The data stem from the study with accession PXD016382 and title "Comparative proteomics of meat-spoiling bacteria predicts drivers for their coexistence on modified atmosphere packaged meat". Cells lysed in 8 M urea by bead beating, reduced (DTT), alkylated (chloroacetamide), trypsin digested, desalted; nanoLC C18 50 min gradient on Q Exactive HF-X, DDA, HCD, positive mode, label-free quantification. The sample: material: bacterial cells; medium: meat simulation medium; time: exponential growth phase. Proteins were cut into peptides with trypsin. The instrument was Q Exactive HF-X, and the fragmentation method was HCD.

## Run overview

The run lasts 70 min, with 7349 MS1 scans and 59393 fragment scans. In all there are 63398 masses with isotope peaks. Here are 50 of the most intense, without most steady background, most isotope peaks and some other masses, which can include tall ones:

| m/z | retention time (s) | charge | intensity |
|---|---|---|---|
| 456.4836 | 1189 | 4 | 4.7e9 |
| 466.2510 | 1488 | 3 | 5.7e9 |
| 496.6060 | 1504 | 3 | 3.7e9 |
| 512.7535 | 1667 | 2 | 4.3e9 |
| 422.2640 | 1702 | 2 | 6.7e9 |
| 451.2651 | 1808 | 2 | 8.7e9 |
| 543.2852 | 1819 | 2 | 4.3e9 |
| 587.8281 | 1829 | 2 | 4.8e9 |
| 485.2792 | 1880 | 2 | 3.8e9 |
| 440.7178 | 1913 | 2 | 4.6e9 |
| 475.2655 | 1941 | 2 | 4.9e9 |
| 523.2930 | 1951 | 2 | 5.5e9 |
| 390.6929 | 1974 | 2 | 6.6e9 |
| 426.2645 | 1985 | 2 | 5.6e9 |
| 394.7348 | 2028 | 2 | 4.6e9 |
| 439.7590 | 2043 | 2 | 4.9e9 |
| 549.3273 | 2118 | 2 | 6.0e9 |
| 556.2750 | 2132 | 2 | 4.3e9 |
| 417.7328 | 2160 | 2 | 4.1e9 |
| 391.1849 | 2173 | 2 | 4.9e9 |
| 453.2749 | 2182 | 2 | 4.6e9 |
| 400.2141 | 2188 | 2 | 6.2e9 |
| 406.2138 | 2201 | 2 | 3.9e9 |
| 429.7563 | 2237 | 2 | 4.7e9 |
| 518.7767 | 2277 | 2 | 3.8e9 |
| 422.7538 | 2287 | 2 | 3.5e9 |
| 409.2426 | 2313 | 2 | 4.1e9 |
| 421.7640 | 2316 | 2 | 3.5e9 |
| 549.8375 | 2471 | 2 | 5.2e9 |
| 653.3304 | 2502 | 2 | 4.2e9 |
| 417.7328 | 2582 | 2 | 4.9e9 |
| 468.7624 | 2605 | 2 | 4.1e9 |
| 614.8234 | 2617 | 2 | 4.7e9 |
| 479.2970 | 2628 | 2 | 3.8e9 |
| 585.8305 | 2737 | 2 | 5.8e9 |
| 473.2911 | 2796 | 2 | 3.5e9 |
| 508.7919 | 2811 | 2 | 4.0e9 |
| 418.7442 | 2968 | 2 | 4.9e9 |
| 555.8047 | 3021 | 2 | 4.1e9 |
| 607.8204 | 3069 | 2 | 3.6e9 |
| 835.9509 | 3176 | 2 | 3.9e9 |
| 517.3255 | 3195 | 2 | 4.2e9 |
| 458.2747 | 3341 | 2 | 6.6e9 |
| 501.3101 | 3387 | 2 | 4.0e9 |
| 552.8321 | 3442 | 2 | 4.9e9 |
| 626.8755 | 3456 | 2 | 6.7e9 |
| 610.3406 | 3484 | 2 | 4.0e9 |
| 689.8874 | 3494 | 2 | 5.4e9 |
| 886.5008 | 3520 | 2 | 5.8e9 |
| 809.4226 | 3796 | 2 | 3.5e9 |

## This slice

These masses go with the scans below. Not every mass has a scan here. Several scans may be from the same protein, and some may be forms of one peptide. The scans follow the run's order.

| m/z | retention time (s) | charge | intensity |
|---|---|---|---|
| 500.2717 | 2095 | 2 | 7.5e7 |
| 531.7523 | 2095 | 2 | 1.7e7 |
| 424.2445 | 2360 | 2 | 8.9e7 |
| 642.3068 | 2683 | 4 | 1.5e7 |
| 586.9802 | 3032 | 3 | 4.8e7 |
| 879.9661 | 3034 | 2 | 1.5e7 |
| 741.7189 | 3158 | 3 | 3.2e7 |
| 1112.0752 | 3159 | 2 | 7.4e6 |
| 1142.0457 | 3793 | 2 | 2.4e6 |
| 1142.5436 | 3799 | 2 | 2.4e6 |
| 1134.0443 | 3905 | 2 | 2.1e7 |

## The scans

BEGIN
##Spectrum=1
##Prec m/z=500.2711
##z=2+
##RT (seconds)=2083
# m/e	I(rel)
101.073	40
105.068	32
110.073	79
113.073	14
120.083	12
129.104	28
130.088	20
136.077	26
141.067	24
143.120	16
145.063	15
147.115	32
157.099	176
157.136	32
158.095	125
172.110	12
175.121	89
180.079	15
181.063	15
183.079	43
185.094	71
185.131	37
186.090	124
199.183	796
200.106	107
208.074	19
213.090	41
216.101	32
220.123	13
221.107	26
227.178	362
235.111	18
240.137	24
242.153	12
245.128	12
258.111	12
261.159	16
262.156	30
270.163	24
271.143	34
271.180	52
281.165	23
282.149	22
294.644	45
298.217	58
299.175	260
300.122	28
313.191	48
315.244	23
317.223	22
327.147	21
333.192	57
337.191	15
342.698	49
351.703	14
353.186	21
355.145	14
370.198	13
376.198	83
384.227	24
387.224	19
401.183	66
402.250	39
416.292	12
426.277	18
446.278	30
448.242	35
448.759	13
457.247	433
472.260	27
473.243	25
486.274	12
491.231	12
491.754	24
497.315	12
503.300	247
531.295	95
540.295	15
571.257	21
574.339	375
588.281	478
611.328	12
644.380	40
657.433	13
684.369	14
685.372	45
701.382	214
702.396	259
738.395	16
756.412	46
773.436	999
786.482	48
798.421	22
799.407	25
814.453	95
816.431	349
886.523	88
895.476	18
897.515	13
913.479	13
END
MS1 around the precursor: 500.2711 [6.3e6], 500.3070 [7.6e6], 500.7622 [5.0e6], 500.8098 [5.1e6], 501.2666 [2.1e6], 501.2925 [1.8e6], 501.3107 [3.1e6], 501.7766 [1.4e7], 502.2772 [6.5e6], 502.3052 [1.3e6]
Peak identities:
175.12	y1
262.16	y2
376.20	y3
491.23	y4
588.28	y5
294.64	y5 2+
814.45	y7
186.09	b2
299.18	b3
738.40	b7
245.13	y2-NH3
571.26	y5-NH3
281.17	b3-H2O
282.15	b3-NH3
158.10	a2
271.18	a3
491.75	precursor-NH3 2+
Putative peptide: NALIPDNSR
Reliability: 99%
Probably co-isolated: IIAQAGLASR [z=2] - b2 227.18, b3 298.22, y3 333.19, b4 426.28, y4 446.28, b5 497.32, y5 503.30, y6 574.34, y7 702.40, y8 773.44, y9 886.52

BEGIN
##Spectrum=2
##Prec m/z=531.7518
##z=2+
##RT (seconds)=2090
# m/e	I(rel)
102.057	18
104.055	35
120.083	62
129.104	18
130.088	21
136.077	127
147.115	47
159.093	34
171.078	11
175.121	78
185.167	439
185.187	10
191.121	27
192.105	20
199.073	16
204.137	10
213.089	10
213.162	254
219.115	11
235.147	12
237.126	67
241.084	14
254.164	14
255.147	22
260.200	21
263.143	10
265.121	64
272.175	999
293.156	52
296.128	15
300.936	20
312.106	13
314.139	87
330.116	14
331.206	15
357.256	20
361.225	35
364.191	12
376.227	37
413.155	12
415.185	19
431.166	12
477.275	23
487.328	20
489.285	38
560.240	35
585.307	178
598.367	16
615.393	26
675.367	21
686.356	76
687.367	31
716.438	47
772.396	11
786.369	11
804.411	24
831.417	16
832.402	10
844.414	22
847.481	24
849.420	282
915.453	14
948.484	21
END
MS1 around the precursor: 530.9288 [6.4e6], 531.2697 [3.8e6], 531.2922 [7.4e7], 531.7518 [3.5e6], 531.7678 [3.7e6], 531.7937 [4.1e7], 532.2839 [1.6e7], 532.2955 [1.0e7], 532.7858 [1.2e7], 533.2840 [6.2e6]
Peak identities:
175.12	y1
361.23	y3
489.29	y4
675.37	y5
804.41	y6
915.45	y7-H2O
241.08	b2-H2O
102.06	a1
159.09	Imm-W
Putative peptide: EEEWQSVR
Reliability: 90%

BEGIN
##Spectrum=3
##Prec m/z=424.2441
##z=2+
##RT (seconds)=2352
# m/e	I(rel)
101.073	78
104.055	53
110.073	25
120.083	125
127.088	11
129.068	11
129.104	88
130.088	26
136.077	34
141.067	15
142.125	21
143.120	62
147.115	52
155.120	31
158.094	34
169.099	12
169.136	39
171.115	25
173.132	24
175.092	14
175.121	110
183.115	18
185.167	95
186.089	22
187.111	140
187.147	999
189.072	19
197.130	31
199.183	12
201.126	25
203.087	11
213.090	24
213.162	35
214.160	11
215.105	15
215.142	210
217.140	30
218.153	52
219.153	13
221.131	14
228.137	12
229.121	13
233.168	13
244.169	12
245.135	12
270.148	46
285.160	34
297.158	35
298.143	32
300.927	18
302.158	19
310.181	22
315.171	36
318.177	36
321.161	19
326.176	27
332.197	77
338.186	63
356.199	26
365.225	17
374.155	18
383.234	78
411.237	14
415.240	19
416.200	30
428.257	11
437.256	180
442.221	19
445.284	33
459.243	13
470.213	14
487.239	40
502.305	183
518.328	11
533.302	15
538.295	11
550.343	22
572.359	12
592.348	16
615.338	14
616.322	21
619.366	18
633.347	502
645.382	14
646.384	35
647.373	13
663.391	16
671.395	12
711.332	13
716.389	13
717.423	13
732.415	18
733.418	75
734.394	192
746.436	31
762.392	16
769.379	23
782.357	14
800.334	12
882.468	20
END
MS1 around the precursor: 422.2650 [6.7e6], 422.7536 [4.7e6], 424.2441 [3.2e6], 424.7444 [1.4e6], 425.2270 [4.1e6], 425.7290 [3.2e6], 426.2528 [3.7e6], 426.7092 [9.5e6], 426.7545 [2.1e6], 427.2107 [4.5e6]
Peak identities:
147.12	y1
218.15	y2
332.20	y3
445.28	y4
502.31	y5
633.35	y6
746.44	y7
215.14	b2
129.10	y1-H2O
130.09	y1-NH3
201.13	y2-NH3
315.17	y3-NH3
428.26	y4-NH3
616.32	y6-NH3
197.13	b2-H2O
187.15	a2
415.24	precursor-H2O 2+
143.12	internal GL-CO
158.09	internal NA-CO
171.12	internal GL
186.09	internal NA
189.07	internal MG
217.14	internal LM-CO
228.14	internal LN
245.14	internal LM
285.16	internal GLN
302.16	internal LMG
356.20	internal GLNA
416.20	internal MGLN
104.06	Imm-M
Putative peptide: TLMGLNAK
Reliability: 99%

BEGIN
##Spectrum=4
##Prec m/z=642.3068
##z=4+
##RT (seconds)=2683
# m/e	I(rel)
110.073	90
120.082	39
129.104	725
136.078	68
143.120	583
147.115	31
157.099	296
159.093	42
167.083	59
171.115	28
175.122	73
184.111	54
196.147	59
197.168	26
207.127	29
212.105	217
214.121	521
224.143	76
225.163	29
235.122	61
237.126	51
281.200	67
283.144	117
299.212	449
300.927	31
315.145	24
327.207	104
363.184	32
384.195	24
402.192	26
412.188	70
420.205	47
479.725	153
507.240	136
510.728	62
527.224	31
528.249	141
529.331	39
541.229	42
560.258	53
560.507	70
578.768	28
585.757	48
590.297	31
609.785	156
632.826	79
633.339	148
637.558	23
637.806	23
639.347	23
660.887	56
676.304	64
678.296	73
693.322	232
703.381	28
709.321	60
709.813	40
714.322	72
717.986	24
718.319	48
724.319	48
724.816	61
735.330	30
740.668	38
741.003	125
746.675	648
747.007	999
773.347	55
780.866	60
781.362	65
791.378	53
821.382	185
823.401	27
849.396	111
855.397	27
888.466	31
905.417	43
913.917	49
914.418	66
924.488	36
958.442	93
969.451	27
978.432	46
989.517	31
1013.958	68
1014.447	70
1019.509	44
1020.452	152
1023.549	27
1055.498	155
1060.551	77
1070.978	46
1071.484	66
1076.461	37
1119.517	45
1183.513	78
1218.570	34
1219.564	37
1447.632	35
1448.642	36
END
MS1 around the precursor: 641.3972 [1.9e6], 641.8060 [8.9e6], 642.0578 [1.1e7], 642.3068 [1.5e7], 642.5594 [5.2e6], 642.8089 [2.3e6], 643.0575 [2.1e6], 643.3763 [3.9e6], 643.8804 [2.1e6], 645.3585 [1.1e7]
Peak identities:
175.12	y1
363.18	y3
420.21	y4
507.24	y5
693.32	y6
821.38	y7
958.44	y8
479.73	y8 2+
1055.50	y9
528.25	y9 2+
1218.57	y10
609.79	y10 2+
1447.63	y12
724.32	y12 2+
780.87	y13 2+
849.40	y14 2+
913.92	y15 2+
978.43	y16 2+
1013.96	y17 2+
676.30	y17 3+
1070.98	y18 2+
714.32	y18 3+
746.68	y19 3+
157.10	b2
214.12	b3
327.21	b4
402.19	y7-H2O 2+
129.10	a2
299.21	a4
143.12	internal GI-CO
171.12	internal GI
184.11	internal PN-CO
207.13	internal PH-CO
212.11	internal PN
235.12	internal PH
283.14	internal PNA
412.19	internal PNAE
541.23	internal PNAEE
678.30	internal PNAEEH
110.07	Imm-H
136.08	Imm-Y
159.09	Imm-W
724.82	y12 2+ iso1
747.01	y19 3+ iso1
781.36	y13 2+ iso1
914.42	y15 2+ iso1
1071.48	y18 2+ iso1
1219.56	y10 iso1
1448.64	y12 iso1
Putative peptide: GVGIPNAEEHINDYPHQWSGGMR as its M+2 isotope
Reliability: 95%

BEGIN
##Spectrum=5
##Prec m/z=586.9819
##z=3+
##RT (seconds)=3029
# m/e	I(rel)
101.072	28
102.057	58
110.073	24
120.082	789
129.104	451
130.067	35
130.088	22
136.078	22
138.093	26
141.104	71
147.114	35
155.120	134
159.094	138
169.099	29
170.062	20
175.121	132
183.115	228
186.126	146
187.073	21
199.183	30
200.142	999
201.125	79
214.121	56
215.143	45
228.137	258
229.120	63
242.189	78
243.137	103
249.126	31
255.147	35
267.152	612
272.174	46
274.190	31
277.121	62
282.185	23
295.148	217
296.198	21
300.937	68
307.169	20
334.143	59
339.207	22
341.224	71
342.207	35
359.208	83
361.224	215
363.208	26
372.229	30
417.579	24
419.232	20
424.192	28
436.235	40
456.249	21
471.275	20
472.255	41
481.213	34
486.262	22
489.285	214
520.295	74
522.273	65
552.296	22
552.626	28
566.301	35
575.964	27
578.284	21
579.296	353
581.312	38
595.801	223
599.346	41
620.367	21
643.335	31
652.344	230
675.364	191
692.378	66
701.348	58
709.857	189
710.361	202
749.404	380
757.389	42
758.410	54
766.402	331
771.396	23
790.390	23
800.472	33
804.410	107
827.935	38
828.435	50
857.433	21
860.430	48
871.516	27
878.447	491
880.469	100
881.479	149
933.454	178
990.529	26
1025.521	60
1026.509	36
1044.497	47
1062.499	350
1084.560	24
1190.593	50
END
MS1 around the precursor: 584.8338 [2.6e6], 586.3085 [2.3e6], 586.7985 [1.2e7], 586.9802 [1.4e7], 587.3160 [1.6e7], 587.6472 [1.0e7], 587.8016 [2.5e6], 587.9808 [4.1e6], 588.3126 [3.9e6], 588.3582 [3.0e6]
Against scan 2, the neutral mass is about 696.43 Da heavier. Recurring here: scan 2's y1, y3, y4, y5 and y6.
Peak identities:
175.12	y1
274.19	y2
361.22	y3
489.29	y4
675.36	y5
804.41	y6
933.45	y7
1062.50	y8
1190.59	y9
595.80	y9 2+
652.34	y10 2+
709.86	y11 2+
766.40	y12 2+
228.14	b2
341.22	b3
456.25	b4
1084.56	b9
471.28	y4-H2O
472.26	y4-NH3
1044.50	y8-H2O
643.34	y10-H2O 2+
701.35	y11-NH3 2+
757.39	y12-H2O 2+
200.14	a2
342.21	internal LLD
486.26	internal DLKE
101.07	Imm-Q
102.06	Imm-E
159.09	Imm-W
710.36	y11 2+ iso1
Putative peptide: NLLDLKEEEWQSVR
Reliability: 99%
Probably co-isolated: FFEGLGYSPR [z=2] - y2 272.17, b2 295.15, y3 359.21, b3 424.19, b4 481.21, y4 522.27, y5 579.30, y6 692.38, y7 749.40, y8 878.45, y9 1025.52

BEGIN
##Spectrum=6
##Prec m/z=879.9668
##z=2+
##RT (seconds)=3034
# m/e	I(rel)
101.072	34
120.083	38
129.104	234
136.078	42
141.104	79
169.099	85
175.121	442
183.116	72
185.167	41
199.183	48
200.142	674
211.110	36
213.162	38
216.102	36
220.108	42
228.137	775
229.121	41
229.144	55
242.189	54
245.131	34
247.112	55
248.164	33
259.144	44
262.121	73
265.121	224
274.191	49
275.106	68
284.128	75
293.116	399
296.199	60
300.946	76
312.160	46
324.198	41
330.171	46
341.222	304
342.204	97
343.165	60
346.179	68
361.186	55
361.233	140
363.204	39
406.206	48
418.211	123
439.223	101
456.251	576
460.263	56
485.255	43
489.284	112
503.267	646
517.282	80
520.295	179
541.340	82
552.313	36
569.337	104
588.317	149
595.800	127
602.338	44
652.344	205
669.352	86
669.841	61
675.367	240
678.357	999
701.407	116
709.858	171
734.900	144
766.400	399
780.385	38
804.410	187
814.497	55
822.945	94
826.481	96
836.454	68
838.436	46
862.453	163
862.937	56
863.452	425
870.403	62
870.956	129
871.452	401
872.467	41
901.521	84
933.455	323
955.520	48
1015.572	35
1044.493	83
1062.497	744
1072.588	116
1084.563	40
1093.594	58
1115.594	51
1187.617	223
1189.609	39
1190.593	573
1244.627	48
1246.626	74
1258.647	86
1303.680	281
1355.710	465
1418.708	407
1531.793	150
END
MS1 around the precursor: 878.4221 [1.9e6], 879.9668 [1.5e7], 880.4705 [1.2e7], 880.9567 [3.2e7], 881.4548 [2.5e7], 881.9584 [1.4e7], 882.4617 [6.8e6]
The same neutral mass as scan 5, in a different charge state and at about the same time. Shared peaks include that scan's y6, y7, y8, y9, y9 2+, y10 2+, y11 2+ and y12 2+.
Peak identities:
175.12	y1
274.19	y2
489.28	y4
675.37	y5
804.41	y6
933.46	y7
1062.50	y8
1190.59	y9
595.80	y9 2+
1303.68	y10
652.34	y10 2+
1418.71	y11
709.86	y11 2+
1531.79	y12
766.40	y12 2+
822.95	y13 2+
228.14	b2
341.22	b3
456.25	b4
569.34	b5
826.48	b7
955.52	b8
1084.56	b9
1044.49	y8-H2O
211.11	b2-NH3
324.20	b3-NH3
439.22	b4-NH3
552.31	b5-NH3
200.14	a2
541.34	a5
870.96	precursor-H2O 2+
871.45	precursor-NH3 2+
216.10	internal QS
229.12	internal LD
242.19	internal LK
342.20	internal LLD
101.07	Imm-Q
Putative peptide: NLLDLKEEEWQSVR
Reliability: 99%
Probably co-isolated: EYLPADGNSLLAVQDR [z=2] - b2 293.12, y3 418.21, y4 517.28, y5 588.32, y6 701.41, y8 901.52, y9 1015.57, y10 1072.59, y11 1187.62, b12 1244.63, y12 1258.65, y13 1355.71

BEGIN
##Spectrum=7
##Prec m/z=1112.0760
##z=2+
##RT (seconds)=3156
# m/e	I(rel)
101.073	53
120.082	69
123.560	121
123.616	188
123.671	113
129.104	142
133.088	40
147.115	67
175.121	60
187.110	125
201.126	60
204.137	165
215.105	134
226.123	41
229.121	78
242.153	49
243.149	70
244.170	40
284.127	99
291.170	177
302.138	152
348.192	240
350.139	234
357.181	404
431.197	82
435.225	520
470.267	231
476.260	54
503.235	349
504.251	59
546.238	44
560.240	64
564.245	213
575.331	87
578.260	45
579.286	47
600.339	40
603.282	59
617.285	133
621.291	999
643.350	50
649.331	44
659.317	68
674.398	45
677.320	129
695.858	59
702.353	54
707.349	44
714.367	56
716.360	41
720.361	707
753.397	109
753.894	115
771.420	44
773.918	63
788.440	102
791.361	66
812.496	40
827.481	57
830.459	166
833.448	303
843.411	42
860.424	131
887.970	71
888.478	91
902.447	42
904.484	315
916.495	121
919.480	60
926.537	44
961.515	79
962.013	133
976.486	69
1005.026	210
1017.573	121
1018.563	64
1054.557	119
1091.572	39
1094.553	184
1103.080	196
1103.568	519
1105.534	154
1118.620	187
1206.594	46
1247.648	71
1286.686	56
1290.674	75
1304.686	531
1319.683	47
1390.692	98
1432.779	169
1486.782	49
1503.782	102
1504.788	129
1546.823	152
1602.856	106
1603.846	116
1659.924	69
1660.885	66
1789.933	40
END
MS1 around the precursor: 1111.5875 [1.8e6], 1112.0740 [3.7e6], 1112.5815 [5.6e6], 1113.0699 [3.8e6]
Peak identities:
147.12	y1
204.14	y2
291.17	y3
348.19	y4
435.23	y5
621.29	y7
720.36	y8
833.45	y9
904.48	y10
1017.57	y11
1118.62	y12
1304.69	y14
1432.78	y15
1546.82	y16
773.92	y16 2+
1659.92	y17
830.46	y17 2+
887.97	y18 2+
961.52	y19 2+
1005.03	y20 2+
1054.56	y21 2+
215.11	b2
302.14	b3
677.32	b6
791.36	b7
976.49	b9
1105.53	b10
1390.69	b13
695.86	b13 2+
1503.78	b14
1602.86	b15
129.10	y1-H2O
603.28	y7-H2O
702.35	y8-H2O
1286.69	y14-H2O
284.13	b3-H2O
431.20	b4-H2O
659.32	b6-H2O
902.45	b8-NH3
187.11	a2
649.33	a6
1103.08	precursor-H2O 2+
1103.57	precursor-NH3 2+
201.13	internal DL-CO
229.12	internal DL
243.15	internal NK
350.14	internal SFD
120.08	Imm-F
888.48	y18 2+ iso1
962.01	y19 2+ iso1
1504.79	b14 iso1
1603.85	b15 iso1
Putative peptide: DVSFDLNKGETLAIVGESGSGK
Reliability: 99%

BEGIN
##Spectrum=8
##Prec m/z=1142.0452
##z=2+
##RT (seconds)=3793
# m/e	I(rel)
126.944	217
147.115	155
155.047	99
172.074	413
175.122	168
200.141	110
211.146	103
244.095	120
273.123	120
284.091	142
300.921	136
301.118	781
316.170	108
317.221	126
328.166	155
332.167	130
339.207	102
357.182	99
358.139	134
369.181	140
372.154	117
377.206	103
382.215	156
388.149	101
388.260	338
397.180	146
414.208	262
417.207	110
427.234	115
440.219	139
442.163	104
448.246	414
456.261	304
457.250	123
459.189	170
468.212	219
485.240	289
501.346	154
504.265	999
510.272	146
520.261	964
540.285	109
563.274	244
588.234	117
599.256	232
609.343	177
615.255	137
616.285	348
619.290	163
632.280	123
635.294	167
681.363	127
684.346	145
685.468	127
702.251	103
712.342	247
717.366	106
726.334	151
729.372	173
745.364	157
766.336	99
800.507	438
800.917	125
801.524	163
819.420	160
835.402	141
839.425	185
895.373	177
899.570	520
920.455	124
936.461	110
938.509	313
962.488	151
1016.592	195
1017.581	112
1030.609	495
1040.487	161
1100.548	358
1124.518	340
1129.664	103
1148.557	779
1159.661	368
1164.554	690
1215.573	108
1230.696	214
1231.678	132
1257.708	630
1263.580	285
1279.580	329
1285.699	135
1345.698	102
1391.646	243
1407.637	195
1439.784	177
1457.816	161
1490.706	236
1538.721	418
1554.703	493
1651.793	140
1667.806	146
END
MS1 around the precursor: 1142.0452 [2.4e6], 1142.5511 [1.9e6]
Peak identities:
175.12	y1
520.26	y4
635.29	y5
835.40	y7
936.46	y8
1164.55	y10
1279.58	y11
1407.64	y12
1554.70	y13
1667.81	y14
172.07	b2
301.12	b3
414.21	b4
485.24	b5
616.29	b6
729.37	b7
456.26	y4-CH4SO
1100.55	y10-CH4SO
1490.71	y13-CH4SO
155.05	b2-NH3
284.09	b3-NH3
397.18	b4-NH3
468.21	b5-NH3
599.26	b6-NH3
712.34	b7-NH3
273.12	a3
457.25	a5
316.17	internal IAM
357.18	internal NEI
417.21	internal TSLD
Putative peptide: GNEIAMIFQDPMTSLDPTM(+15.99)R
Reliability: 50%
Other possibilities: GNEIAMIFQDPM(+15.99)TSLDPTMR (prob. 30%); GNEIAM(+15.99)IFQDPMTSLDPTMR (prob. 15%)
The doubt is over which residue is modified.

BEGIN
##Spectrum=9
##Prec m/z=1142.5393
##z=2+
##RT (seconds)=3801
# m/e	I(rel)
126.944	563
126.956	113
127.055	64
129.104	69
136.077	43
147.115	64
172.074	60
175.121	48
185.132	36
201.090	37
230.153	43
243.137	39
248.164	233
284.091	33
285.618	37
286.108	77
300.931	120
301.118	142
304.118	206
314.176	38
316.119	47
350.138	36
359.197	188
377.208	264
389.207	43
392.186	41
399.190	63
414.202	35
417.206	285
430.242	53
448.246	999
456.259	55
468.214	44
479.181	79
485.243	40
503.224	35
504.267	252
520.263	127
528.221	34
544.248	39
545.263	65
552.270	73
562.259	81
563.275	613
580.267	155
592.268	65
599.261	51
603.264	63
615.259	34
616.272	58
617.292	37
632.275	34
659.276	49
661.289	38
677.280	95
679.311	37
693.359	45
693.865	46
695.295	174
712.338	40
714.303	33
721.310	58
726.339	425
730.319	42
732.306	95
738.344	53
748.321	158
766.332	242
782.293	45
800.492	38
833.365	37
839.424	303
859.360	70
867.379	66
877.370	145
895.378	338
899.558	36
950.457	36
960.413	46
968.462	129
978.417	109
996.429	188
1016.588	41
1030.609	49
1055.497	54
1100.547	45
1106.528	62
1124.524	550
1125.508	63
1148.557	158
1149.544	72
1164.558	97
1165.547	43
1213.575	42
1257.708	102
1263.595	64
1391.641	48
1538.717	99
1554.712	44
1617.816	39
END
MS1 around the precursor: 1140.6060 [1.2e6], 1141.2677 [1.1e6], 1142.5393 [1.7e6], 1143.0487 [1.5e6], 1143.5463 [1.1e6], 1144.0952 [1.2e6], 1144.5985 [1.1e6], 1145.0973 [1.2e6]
Peak identities:
175.12	y1
504.27	y4
1148.56	y10
1263.60	y11
1391.64	y12
1538.72	y13
172.07	b2
301.12	b3
414.20	b4
485.24	b5
632.28	b6
284.09	b3-NH3
468.21	b5-NH3
615.26	b6-NH3
Putative peptide: GNEIAM(+15.99)IFQDPMTSLDPTMR as its M+1 isotope
Reliability: 90%

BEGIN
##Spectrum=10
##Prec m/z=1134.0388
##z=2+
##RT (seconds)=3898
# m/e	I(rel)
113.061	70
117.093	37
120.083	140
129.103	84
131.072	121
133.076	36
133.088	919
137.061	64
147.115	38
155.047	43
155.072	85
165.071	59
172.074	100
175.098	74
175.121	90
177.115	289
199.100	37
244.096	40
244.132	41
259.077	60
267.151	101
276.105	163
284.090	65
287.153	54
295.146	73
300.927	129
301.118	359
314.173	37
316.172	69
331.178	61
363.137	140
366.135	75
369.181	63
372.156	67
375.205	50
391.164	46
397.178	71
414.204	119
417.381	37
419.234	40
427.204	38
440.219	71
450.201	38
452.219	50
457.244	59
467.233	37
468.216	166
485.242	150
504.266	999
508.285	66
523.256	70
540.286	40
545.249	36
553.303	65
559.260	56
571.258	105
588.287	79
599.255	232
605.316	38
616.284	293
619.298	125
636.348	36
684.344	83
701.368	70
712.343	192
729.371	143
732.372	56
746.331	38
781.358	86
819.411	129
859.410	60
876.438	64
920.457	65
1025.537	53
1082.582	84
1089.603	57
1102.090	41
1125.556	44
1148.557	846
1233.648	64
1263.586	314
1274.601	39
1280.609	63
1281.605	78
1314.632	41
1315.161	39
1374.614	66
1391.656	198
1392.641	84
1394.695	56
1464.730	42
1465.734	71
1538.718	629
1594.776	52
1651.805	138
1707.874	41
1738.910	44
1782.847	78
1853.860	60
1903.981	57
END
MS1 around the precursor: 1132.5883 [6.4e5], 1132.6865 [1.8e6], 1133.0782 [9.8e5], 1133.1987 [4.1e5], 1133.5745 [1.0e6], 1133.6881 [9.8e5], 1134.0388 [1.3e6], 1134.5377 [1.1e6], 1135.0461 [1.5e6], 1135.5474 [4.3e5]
Peak identities:
175.12	y1
504.27	y4
619.30	y5
732.37	y6
819.41	y7
920.46	y8
1148.56	y10
1263.59	y11
1391.66	y12
1538.72	y13
1651.81	y14
1782.85	y15
172.07	b2
301.12	b3
414.20	b4
485.24	b5
616.28	b6
729.37	b7
876.44	b8
1374.61	y12-NH3
155.05	b2-NH3
284.09	b3-NH3
397.18	b4-NH3
467.23	b5-H2O
468.22	b5-NH3
599.26	b6-NH3
712.34	b7-NH3
859.41	b8-NH3
457.24	a5
588.29	a6
244.10	internal NE
314.17	internal EIA
316.17	internal IAM
391.16	internal FQD
120.08	Imm-F
Putative peptide: GNEIAMIFQDPMTSLDPTMR
Reliability: 98%
Probably co-isolated: M(+15.99)QSPVLEALSEEVDNVDFVK [z=2] - y1 147.12, b2 276.11, b3 363.14, y4 508.29, b5 559.26, y11 1280.61

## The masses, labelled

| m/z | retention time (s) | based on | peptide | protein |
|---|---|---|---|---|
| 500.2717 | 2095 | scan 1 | NALIPDNSR | ABC transporter ATP-binding protein (A0A9Q3SYT8) |
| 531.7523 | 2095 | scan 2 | EEEWQSVR | ABC transporter ATP-binding protein (A0A9Q3SYT8) |
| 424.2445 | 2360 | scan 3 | TLMGLNAK | ABC transporter ATP-binding protein (A0A9Q3SYT8) |
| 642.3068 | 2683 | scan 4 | GVGIPNAEEHINDYPHQWSGGMR as its M+2 isotope | ABC transporter ATP-binding protein (A0A9Q3SYT8) |
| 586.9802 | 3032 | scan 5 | NLLDLKEEEWQSVR | ABC transporter ATP-binding protein (A0A9Q3SYT8) |
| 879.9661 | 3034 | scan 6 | NLLDLKEEEWQSVR | ABC transporter ATP-binding protein (A0A9Q3SYT8) |
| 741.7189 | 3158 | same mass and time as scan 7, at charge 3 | DVSFDLNKGETLAIVGESGSGK | ABC transporter ATP-binding protein (A0A9Q3SYT8) |
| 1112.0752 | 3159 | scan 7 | DVSFDLNKGETLAIVGESGSGK | ABC transporter ATP-binding protein (A0A9Q3SYT8) |
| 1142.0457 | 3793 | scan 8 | GNEIAMIFQDPMTSLDPTM(+15.99)R (site uncertain) | ABC transporter ATP-binding protein (A0A9Q3SYT8) |
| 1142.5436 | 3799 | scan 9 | GNEIAM(+15.99)IFQDPMTSLDPTMR as its M+1 isotope | ABC transporter ATP-binding protein (A0A9Q3SYT8) |
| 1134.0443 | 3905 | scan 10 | GNEIAMIFQDPMTSLDPTMR | ABC transporter ATP-binding protein (A0A9Q3SYT8) |

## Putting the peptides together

- Scans 1, 2, 3, 4, 5, 6, 7, 8, 9 and 10: 7 peptides of ABC transporter ATP-binding protein (C122C_1635, A0A9Q3SYT8). These scans cover residues 27-48, 54-70, 77-110 and 140-162 of its 351 residues.